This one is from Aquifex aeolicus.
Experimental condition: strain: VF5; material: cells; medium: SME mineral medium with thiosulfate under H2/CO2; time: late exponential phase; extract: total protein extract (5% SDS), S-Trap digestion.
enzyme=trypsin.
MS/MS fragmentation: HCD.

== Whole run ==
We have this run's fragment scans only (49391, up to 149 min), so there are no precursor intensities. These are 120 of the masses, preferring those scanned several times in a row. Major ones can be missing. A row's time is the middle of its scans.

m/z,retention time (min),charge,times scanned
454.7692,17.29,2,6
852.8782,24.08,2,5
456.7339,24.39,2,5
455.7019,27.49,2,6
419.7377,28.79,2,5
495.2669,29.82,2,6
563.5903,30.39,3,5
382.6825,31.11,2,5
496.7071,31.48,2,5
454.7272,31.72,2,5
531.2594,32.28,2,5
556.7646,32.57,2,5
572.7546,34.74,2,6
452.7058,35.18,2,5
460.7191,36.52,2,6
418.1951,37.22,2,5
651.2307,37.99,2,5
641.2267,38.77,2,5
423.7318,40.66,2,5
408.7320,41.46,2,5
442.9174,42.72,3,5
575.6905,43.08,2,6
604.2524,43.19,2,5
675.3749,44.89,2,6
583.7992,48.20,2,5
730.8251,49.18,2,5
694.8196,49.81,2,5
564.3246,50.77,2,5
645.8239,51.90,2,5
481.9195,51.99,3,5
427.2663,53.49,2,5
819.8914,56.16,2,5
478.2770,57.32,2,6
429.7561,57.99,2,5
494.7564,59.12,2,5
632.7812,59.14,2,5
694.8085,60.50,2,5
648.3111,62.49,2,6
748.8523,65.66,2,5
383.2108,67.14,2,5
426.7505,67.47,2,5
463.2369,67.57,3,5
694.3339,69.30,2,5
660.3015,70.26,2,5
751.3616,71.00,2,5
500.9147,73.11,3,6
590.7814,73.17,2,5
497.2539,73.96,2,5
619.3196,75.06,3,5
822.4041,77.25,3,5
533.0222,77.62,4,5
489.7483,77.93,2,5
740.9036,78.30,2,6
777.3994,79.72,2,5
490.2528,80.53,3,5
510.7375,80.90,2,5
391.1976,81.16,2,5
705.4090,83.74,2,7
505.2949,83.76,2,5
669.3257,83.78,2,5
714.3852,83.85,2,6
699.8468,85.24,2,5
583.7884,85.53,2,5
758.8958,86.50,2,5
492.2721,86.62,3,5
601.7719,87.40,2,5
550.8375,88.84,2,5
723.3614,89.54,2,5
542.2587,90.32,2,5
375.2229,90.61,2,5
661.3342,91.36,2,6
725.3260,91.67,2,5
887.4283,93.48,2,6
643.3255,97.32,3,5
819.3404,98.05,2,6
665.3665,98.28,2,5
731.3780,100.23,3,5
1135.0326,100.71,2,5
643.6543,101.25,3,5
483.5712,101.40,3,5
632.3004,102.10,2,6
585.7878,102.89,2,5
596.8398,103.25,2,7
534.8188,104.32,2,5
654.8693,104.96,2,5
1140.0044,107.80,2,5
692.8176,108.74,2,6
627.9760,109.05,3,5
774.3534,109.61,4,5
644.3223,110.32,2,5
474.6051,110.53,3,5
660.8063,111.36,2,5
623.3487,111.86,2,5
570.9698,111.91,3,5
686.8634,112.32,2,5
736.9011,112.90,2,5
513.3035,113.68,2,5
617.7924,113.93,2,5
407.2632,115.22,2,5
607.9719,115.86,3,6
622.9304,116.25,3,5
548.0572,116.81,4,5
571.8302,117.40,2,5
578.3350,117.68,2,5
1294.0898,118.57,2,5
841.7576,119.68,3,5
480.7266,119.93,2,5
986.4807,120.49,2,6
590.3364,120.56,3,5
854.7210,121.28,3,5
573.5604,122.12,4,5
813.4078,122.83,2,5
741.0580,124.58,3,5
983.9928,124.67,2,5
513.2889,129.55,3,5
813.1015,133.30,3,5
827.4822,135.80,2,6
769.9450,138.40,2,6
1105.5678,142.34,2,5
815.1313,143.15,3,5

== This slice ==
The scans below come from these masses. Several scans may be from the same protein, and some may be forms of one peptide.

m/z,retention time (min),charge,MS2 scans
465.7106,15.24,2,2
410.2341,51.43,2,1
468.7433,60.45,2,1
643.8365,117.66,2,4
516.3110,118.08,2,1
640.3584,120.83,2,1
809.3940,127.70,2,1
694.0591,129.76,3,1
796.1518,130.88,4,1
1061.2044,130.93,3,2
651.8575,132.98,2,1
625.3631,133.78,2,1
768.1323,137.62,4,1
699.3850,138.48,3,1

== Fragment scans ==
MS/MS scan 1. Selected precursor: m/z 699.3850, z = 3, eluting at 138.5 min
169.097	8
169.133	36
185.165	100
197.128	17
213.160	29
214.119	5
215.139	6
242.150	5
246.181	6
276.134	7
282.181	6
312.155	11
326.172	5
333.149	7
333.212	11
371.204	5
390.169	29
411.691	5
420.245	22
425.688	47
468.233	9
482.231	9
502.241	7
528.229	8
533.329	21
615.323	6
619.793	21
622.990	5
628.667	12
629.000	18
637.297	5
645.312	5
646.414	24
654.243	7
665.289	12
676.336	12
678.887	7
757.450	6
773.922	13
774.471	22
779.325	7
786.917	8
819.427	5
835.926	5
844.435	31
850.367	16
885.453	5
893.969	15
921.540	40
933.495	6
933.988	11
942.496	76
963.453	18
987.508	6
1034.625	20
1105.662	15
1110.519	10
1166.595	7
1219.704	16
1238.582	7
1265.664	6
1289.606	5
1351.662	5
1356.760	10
Top candidate: VIPVDSEHNALFQLLSSVK, probability 0.99
Source protein: 1-deoxy-D-xylulose 5-phosphate reductoisomerase (dxr, O66722)
Marked peaks: 185.165 [a2] | 942.496 [y17^2] | 921.540 [y8] | 169.133 [int(PV-28)] | 844.435 [y15^2] | 213.160 [b2] | 646.414 [y6] | 420.245 [y4] | 774.471 [y7] | 533.329 [y5] | 1034.625 [y9] | 629.000 [y17^3 13C] | 197.128 [int(PV)] | 1219.704 [y11] | 1105.662 [y10] | 893.969 [y16^2] | 628.667 [y17^3] | 665.289 [int(PVDSEH)] | 312.155 [int(PVD)] | 933.988 [y17-17^2] | 333.212 [y3] | 1356.760 [y12] | 786.917 [y14^2] | 528.229 [int(PVDSE)] | 276.134 [int(FQ)] | 678.887 [y12^2] | 246.181 [y2] | 757.450 [y7-17] | 933.495 [y17-18^2] | 835.926 [y15-17^2] | 242.150 [int(QL)] | 885.453 [y16-17^2]

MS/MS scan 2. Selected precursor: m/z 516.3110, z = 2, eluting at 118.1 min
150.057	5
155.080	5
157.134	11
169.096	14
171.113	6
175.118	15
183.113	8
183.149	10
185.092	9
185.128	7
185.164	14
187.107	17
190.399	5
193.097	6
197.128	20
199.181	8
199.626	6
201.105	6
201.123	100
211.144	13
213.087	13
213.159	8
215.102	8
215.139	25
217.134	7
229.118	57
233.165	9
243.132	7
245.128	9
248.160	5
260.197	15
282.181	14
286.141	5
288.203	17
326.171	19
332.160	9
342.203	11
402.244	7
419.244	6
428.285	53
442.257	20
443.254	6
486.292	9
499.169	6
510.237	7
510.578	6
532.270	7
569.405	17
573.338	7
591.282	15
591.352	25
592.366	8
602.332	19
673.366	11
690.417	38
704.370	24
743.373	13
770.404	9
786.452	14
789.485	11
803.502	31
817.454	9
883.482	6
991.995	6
Top candidate: DLLVYPAIK, probability 0.99
Source protein: Molybdopterin molybdenumtransferase (moeA1, O66448)
Marked peaks: 201.123 [a2] | 229.118 [b2] | 428.285 [y4] | 690.417 [y6] | 803.502 [y7] | 591.352 [y5] | 260.197 [y2] | 282.181 [int(PAI)] | 342.203 [b3] | 332.160 [int(YPA)]

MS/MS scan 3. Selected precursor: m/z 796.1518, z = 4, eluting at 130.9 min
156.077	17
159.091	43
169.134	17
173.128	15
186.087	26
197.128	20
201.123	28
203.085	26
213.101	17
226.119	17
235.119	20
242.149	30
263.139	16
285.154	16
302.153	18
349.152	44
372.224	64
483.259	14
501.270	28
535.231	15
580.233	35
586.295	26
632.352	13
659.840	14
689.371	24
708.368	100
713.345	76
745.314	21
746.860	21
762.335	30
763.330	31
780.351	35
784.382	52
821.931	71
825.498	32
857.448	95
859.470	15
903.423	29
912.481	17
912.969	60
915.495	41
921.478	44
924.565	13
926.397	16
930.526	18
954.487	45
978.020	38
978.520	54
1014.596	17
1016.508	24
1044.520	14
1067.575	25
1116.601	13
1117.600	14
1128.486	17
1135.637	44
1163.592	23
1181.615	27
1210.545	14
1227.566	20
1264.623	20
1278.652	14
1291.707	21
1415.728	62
Top candidate: TSNNYTVYGQVLQAGGIPHNLGIAPDEPQK, probability 0.99
Source protein: Molybdopterin molybdenumtransferase (moeA1, O66448)
Marked peaks: 708.368 [y13^2] | 857.448 [y17^2] | 713.345 [y6] | 821.931 [y16^2] | 372.224 [y3] | 1415.728 [y13] | 912.969 [y18-17^2] | 978.520 [y19^2 13C] | 784.382 [y7] | 954.487 [y9] | 921.478 [y18^2] | 349.152 [int(YGQ)] | 978.020 [y19^2] | 780.351 [b7] | 580.233 [b5] | 763.330 [b7-17] | 242.149 [int(LQ)] | 762.335 [b7-18] | 501.270 [y4] | 201.123 [int(TV)] | 1181.615 [y11] | 186.087 [int(GQ)] | 1067.575 [y10] | 1227.566 [b11] | 235.119 [int(PH)] | 1128.486 [b10] | 912.481 [y18-18^2] | 226.119 [int(PQ)] | 285.154 [int(GQV)] | 263.139 [int(VY)] | 173.128 [int(TV-28)] | 659.840 [y12^2] | 1210.545 [b11-17] | 483.259 [y4-18] | 632.352 [int(PHNLGI)]

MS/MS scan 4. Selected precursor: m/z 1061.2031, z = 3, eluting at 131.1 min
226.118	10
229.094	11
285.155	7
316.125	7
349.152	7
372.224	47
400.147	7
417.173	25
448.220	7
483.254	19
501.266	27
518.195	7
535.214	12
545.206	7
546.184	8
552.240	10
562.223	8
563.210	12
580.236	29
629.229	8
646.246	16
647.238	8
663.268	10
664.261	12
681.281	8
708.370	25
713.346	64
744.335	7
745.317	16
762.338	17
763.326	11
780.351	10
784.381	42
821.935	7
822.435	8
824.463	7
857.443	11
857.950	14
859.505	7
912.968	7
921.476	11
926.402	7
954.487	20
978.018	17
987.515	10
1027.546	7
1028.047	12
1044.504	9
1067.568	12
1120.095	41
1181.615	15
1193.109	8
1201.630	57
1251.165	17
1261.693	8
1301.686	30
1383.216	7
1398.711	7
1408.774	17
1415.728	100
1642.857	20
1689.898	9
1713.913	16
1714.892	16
The same neutral mass as scan 3, at another charge and at about the same time. The peaks in common include scan 3's y10, y11, y13, y13^2, y16^2, y17^2, y18^2 and y19^2.
Top candidate: TSNNYTVYGQVLQAGGIPHNLGIAPDEPQK, probability 0.99
Source protein: Molybdopterin molybdenumtransferase (moeA1, O66448)
Marked peaks: 1415.728 [y13] | 713.346 [y6] | 1201.630 [y23^2] | 372.224 [y3] | 784.381 [y7] | 1120.095 [y22^2] | 1301.686 [y25^2] | 580.236 [b5] | 501.266 [y4] | 417.173 [b4] | 708.370 [y13^2] | 1642.857 [y16] | 954.487 [y9] | 483.254 [y4-18] | 762.338 [b7-18] | 978.018 [y19^2] | 1251.165 [y24^2] | 1181.615 [y11] | 857.950 [y17^2 13C] | 563.210 [b5-17] | 1067.568 [y10] | 1028.047 [y20^2 13C] | 664.261 [b6-17] | 921.476 [y18^2] | 229.094 [int(NN)] | 857.443 [y17^2] | 763.326 [b7-17] | 663.268 [b6-18] | 552.240 [a5] | 780.351 [b7] | 226.118 [int(PQ)] | 681.281 [b6] | 562.223 [b5-18] | 822.435 [y16^2 13C] | 1193.109 [y23-17^2] | 349.152 [int(YGQ)] | 448.220 [int(VYGQ)] | 1027.546 [y20^2] | 1383.216 [y26^2] | 400.147 [b4-17] | 1398.711 [y13-17] | 912.968 [y18-17^2] | 316.125 [int(SNN)] | 285.155 [int(GQV)] | 821.935 [y16^2]

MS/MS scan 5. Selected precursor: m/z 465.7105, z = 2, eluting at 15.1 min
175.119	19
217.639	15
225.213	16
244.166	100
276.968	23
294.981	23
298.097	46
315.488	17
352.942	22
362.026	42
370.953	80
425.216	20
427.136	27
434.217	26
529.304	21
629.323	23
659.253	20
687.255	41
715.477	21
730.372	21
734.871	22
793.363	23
Top candidate: HC(cam)EPYPK, probability 0.90
Source protein: Molybdopterin molybdenumtransferase (moeA1, O66448)
Marked peaks: 244.166 [y2] | 298.097 [b2] | 687.255 [b5] | 427.136 [b3] | 793.363 [y6]

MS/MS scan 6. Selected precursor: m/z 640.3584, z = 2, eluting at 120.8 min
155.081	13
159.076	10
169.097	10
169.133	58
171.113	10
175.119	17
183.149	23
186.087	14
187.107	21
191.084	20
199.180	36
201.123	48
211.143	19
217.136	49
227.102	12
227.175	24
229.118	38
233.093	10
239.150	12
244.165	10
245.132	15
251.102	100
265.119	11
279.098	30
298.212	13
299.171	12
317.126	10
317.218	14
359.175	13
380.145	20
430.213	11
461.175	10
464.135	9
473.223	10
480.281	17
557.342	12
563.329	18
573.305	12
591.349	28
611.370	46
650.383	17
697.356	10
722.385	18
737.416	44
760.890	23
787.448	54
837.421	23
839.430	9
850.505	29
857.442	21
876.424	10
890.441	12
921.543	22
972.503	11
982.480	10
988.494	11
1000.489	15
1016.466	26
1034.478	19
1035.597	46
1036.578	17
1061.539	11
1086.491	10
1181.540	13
Top candidate: LMNAISGIYGIK, probability 0.99
Source protein: 1-deoxy-D-xylulose 5-phosphate reductoisomerase (dxr, O66722)
Marked peaks: 217.136 [a2] | 1035.597 [y10] | 737.416 [y7] | 850.505 [y8] | 921.543 [y9] | 480.281 [y4] | 650.383 [y6] | 245.132 [b2] | 317.218 [y3] | 359.175 [b3] | 299.171 [int(NAI)] | 430.213 [b4] | 317.126 [int(MNA)]

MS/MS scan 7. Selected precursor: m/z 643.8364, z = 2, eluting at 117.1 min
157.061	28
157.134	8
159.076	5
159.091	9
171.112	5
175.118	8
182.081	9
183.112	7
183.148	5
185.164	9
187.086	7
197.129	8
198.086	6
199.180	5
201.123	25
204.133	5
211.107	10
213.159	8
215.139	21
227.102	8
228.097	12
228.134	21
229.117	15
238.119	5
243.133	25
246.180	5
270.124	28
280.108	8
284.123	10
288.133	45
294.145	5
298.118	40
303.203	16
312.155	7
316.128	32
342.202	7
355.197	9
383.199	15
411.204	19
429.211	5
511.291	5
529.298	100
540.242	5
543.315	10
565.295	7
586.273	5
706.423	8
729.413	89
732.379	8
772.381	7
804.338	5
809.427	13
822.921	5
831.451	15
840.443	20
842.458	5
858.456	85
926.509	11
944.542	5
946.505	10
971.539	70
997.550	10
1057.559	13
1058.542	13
Top candidate: EWLESLPEGVK, probability 0.99
Source protein: 1-deoxy-D-xylulose 5-phosphate reductoisomerase (dxr, O66722)
Marked peaks: 529.298 [y5] | 729.413 [y7] | 858.456 [y8] | 971.539 [y9] | 288.133 [a2] | 298.118 [b2-18] | 316.128 [b2] | 201.123 [int(SL)] | 243.133 [int(LE)] | 215.139 [int(LE-28)] | 840.443 [y8-18] | 411.204 [b3-18] | 303.203 [y3] | 284.123 [int(PEG)] | 159.091 [immonium W] | 227.102 [int(PE)] | 183.112 [int(SL-18)] | 429.211 [b3] | 246.180 [y2] | 511.291 [y5-18] | 540.242 [b4-18]

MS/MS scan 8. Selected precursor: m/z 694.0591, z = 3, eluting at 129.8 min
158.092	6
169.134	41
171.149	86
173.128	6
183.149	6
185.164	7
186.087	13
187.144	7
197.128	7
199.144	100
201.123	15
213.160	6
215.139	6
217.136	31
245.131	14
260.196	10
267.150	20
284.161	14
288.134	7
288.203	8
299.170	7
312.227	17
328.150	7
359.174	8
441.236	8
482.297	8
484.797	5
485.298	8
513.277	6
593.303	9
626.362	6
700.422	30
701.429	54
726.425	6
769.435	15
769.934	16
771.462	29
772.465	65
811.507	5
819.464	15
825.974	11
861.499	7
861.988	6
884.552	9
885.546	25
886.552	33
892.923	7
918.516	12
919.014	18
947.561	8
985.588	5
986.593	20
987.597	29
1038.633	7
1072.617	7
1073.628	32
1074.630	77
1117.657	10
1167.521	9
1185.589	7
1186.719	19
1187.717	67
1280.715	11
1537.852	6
Relative to scan 6, this peptide measures about 800.45 Da heavier. Recurring here: scan 6's b2 and b3. Moved by the same mass: that scan's y3 to 1117.657 (y10 here), y4 to 1280.715 (y11 here), y7 to 1537.852 (y14 here).
Top candidate: LMNAISGIYGIKPAYEVIK, probability 0.90
Source protein: 1-deoxy-D-xylulose 5-phosphate reductoisomerase (dxr, O66722)
Marked peaks: 217.136 [a2] | 919.014 [y17^2 13C] | 769.934 [y14^2 13C] | 769.435 [y14^2] | 819.464 [y7] | 245.131 [b2] | 918.516 [y17^2] | 825.974 [y15^2] | 1280.715 [y11] | 260.196 [y2] | 1117.657 [y10] | 947.561 [y8] | 359.174 [b3] | 861.499 [y16^2] | 1537.852 [y14]

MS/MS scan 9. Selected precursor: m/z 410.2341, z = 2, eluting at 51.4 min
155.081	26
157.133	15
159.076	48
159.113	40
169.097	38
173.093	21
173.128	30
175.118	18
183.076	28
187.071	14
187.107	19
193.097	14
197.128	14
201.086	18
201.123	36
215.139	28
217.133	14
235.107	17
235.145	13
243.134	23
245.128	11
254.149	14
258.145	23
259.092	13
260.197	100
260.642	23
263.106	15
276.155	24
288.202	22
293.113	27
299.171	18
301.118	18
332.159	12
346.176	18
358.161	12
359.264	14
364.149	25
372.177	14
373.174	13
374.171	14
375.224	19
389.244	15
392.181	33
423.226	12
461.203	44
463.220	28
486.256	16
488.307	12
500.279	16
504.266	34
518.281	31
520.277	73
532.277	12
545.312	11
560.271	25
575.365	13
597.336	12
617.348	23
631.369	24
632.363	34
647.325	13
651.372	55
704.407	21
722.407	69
Top candidate: PAYEVIK, probability 0.98
Source protein: 1-deoxy-D-xylulose 5-phosphate reductoisomerase (dxr, O66722)
Marked peaks: 260.197 [y2] | 722.407 [y6] | 651.372 [y5] | 461.203 [b4] | 169.097 [b2] | 392.181 [int(YEV)] | 463.220 [int(AYEV)] | 364.149 [int(AYE)] | 560.271 [b5] | 374.171 [int(YEV-18)] | 359.264 [y3] | 532.277 [a5] | 332.159 [b3] | 488.307 [y4]

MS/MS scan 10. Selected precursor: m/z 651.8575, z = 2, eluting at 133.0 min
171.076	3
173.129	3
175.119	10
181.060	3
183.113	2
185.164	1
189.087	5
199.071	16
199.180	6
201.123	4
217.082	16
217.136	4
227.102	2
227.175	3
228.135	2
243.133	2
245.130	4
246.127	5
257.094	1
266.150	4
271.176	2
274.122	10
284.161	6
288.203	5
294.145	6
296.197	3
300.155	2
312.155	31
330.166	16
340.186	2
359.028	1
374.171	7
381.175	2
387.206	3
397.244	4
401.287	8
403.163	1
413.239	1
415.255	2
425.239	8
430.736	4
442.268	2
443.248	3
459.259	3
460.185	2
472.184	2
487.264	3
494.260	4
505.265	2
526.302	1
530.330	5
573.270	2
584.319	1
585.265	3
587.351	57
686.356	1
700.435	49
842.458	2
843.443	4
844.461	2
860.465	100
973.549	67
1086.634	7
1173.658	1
Top candidate: ESILC(cam)LGEIIR, probability 0.99
Source protein: 1-deoxy-D-xylulose 5-phosphate reductoisomerase (dxr, O66722)
Marked peaks: 860.465 [y7] | 973.549 [y8] | 587.351 [y5] | 700.435 [y6] | 312.155 [b3-18] | 199.071 [b2-18] | 330.166 [b3] | 217.082 [b2] | 175.119 [y1] | 274.122 [int(LC(cam))] | 401.287 [y3] | 425.239 [b4-18] | 1086.634 [y9] | 199.180 [int(IL-28)] | 530.330 [y4] | 246.127 [int(LC(cam)-28)] | 189.087 [a2] | 288.203 [y2] | 201.123 [int(SI)] | 843.443 [y7-17] | 430.736 [y7^2] | 227.175 [int(IL)] | 173.129 [int(SI-28)] | 387.206 [int(ILC(cam))] | 443.248 [b4] | 585.265 [b5-18] | 300.155 [int(LGE)] | 271.176 [y2-17] | 415.255 [a4] | 183.113 [int(SI-18)] | 460.185 [int(C(cam)LGE)] | 243.133 [int(EI)] | 842.458 [y7-18] | 1173.658 [y10] | 413.239 [int(LGEI)]

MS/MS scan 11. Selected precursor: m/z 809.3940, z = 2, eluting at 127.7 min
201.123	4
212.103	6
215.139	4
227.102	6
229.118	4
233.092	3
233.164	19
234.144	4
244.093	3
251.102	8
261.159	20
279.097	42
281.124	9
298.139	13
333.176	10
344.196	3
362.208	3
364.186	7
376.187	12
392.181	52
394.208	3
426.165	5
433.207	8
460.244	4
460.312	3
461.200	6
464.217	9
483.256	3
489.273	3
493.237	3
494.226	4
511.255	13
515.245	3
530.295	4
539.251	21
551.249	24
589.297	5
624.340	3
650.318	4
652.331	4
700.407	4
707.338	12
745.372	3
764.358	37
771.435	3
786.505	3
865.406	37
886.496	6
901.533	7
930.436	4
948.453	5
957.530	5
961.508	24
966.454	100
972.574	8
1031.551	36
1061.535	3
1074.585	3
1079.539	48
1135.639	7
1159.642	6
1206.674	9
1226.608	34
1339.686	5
Top candidate: YDIFITTGGVSMGEK, probability 0.99
Source protein: Molybdopterin molybdenumtransferase (moeA1, O66448)
Marked peaks: 966.454 [y10] | 392.181 [b3] | 1079.539 [y11] | 279.097 [b2] | 764.358 [y8] | 865.406 [y9] | 1226.608 [y12] | 551.249 [y5] | 539.251 [b4] | 261.159 [int(IF)] | 233.164 [int(IF-28)] | 511.255 [a4] | 707.338 [y7] | 376.187 [int(DIF)] | 333.176 [y3] | 464.217 [y4] | 433.207 [y9^2] | 251.102 [a2] | 364.186 [a3] | 1339.686 [y13] | 948.453 [y10-18] | 652.331 [b5] | 229.118 [int(DI)] | 201.123 [int(DI-28)] | 650.318 [y6] | 215.139 [int(IT)] | 624.340 [a5] | 344.196 [int(FIT-18)] | 489.273 [int(DIFI)] | 362.208 [int(FIT)] | 1061.535 [y11-18]
Likely interfering peptide: NPSIAYADGGLVILSK, 2+, precursor 809.45. Ions: 212.103 [b2] | 234.144 [y2] | 460.312 [y4] | 483.256 [b5] | 786.505 [y8] | 901.533 [y9] | 972.574 [y10] | 1135.639 [y11] | 1206.674 [y12]

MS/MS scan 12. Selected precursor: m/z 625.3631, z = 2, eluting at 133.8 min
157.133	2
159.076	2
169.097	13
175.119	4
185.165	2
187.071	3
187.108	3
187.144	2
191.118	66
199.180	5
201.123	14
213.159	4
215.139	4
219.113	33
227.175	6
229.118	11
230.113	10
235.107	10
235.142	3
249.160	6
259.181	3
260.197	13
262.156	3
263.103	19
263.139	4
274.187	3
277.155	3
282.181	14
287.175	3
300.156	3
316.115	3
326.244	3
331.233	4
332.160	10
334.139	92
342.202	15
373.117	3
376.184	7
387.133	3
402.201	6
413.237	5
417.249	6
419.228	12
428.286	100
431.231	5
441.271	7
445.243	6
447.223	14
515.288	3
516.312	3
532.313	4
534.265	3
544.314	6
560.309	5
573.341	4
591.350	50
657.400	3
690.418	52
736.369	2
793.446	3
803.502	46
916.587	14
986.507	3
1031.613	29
Relative to scan 2, this peptide measures about 218.10 Da heavier. The peaks in common include scan 2's y2, y4, y5, y6 and y7. Shifted by that mass: that scan's b2 to 447.223 (b4 here), b3 to 560.309 (b5 here).
Top candidate: AFDLLVYPAIK, probability 0.99
Source protein: Molybdopterin molybdenumtransferase (moeA1, O66448)
Marked peaks: 428.286 [y4] | 334.139 [b3] | 191.118 [a2] | 690.418 [y6] | 591.350 [y5] | 803.502 [y7] | 219.113 [b2] | 1031.613 [y9] | 263.103 [int(FD)] | 342.202 [int(DLL)] | 916.587 [y8] | 447.223 [b4] | 282.181 [int(PAI)] | 201.123 [int(DL-28)] | 260.197 [y2] | 169.097 [int(PA)] | 419.228 [a4] | 229.118 [int(DL)] | 235.107 [int(FD-28)] | 332.160 [int(YPA)] | 441.271 [int(DLLV)] | 376.184 [int(FDL)] | 445.243 [int(YPAI)] | 227.175 [int(LL)] | 560.309 [b5] | 431.231 [int(VYPA)] | 199.180 [int(LL-28)] | 331.233 [y3] | 263.139 [int(VY)] | 532.313 [a5] | 213.159 [int(LV)] | 235.142 [int(VY-28)] | 326.244 [int(LLV)] | 516.312 [y9^2] | 185.165 [int(LV-28)]

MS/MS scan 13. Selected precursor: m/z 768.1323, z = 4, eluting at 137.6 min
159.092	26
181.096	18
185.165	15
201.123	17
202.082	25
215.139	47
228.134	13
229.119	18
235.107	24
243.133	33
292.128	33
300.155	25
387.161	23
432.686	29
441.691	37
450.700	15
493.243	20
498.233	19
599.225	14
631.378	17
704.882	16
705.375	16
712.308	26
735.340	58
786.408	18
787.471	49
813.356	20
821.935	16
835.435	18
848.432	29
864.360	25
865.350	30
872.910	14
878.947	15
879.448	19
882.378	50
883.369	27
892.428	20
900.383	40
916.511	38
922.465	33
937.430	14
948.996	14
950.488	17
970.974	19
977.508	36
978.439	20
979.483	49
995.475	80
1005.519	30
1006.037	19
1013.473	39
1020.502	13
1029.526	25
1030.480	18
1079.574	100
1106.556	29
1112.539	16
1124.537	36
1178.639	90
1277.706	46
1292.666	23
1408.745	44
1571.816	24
Top candidate: QDSHMLTSLVNSNAYMVVYEGVNELKK, probability 0.99
Source protein: Molybdopterin molybdenumtransferase (moeA1, O66448)
Marked peaks: 1079.574 [y9] | 1178.639 [y10] | 995.475 [b9-18] | 882.378 [b8-18] | 787.471 [y7] | 979.483 [y17^2] | 215.139 [int(LT)] | 1277.706 [y11] | 1408.745 [y12] | 900.383 [b8] | 1013.473 [b9] | 916.511 [y8] | 441.691 [b8-18^2] | 243.133 [int(EL)] | 922.465 [y16^2] | 883.369 [b8-17] | 712.308 [b6] | 202.082 [int(NS)] | 235.107 [int(AY)] | 1571.816 [y13] | 387.161 [int(NSNA)] | 1292.666 [y23-18^2] | 813.356 [b7] | 879.448 [y15^2 13C] | 498.233 [b9-18^2] | 970.974 [y17-17^2] | 786.408 [y13^2] | 201.123 [int(SL)] | 631.378 [y5] | 1112.539 [b10] | 704.882 [y12^2] | 821.935 [y14^2] | 450.700 [b8^2] | 878.947 [y15^2] | 937.430 [b17-18^2] | 599.225 [b5] | 1020.502 [y18-17^2]

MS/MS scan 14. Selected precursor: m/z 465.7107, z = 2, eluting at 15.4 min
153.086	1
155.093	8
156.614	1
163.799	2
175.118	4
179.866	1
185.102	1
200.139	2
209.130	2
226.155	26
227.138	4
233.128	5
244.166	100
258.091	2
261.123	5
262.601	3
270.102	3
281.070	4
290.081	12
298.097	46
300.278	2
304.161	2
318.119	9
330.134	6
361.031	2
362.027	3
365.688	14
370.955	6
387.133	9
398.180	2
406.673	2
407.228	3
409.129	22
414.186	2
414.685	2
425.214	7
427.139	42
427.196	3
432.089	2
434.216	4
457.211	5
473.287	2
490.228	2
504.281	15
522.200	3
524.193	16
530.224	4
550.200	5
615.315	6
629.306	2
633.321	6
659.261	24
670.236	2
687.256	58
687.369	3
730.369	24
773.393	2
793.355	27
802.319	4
Same precursor as scan 5 and at about the same time. The peaks in common include that scan's b2, b3, b5, y2 and y6.
Top candidate: HC(cam)EPYPK, probability 0.98
Source protein: Molybdopterin molybdenumtransferase (moeA1, O66448)
Marked peaks: 244.166 [y2] | 687.256 [b5] | 298.097 [b2] | 427.139 [b3] | 793.355 [y6] | 226.155 [y2-18] | 659.261 [a5] | 409.129 [b3-18] | 524.193 [b4] | 504.281 [y4] | 290.081 [int(C(cam)E)] | 387.133 [int(C(cam)EP)] | 633.321 [y5] | 615.315 [y5-18] | 261.123 [int(PY)] | 550.200 [int(C(cam)EPY)] | 233.128 [int(PY-28)] | 227.138 [y2-17] | 407.228 [y3] | 262.601 [b4^2] | 270.102 [a2]

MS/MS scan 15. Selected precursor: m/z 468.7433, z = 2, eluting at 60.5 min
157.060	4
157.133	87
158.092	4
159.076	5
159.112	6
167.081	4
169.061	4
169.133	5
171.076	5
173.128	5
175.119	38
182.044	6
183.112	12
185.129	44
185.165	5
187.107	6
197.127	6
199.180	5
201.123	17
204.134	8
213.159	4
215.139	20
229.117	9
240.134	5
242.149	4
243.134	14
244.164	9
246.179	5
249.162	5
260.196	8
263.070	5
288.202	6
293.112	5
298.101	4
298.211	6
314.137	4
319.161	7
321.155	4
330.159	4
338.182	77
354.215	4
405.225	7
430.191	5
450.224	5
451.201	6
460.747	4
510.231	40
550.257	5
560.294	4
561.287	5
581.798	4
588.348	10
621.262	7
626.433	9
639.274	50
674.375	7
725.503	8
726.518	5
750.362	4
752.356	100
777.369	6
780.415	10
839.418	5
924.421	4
Top candidate: AILEGDYR, probability 0.98
Source protein: Molybdopterin molybdenumtransferase (moeA1, O66448)
Marked peaks: 752.356 [y6] | 157.133 [a2] | 338.182 [y2] | 639.274 [y5] | 185.129 [b2] | 510.231 [y4] | 175.119 [y1] | 215.139 [int(LE-28)] | 243.134 [int(LE)] | 621.262 [y5-18] | 298.211 [b3] | 158.092 [y1-17] | 321.155 [y2-17]

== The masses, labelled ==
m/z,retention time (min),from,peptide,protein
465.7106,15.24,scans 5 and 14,HC(cam)EPYPK,moeA1
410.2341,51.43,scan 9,PAYEVIK,dxr
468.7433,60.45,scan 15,AILEGDYR,moeA1
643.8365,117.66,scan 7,EWLESLPEGVK,dxr
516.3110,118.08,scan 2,DLLVYPAIK,moeA1
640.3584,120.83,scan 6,LMNAISGIYGIK,dxr
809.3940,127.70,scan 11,YDIFITTGGVSMGEK,moeA1
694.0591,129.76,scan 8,LMNAISGIYGIKPAYEVIK,dxr
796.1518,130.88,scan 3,TSNNYTVYGQVLQAGGIPHNLGIAPDEPQK,moeA1
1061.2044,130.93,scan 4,TSNNYTVYGQVLQAGGIPHNLGIAPDEPQK,moeA1
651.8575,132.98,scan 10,ESILC(cam)LGEIIR,dxr
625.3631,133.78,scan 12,AFDLLVYPAIK,moeA1
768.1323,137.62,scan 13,QDSHMLTSLVNSNAYMVVYEGVNELKK,moeA1
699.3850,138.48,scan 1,VIPVDSEHNALFQLLSSVK,dxr

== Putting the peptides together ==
- Scans 1, 6, 7, 8, 9 and 10: 6 peptides of 1-deoxy-D-xylulose 5-phosphate reductoisomerase (dxr, O66722). These scans cover residues 62-72, 90-108, 119-129 and 135-153 of its 380 residues.
- Scans 2, 3, 4, 5, 11, 12, 13, 14 and 15: 7 peptides of Molybdopterin molybdenumtransferase (moeA1, O66448). These scans cover residues 201-230, 241-255, 306-316, 331-338 and 360-393 of its 402 residues.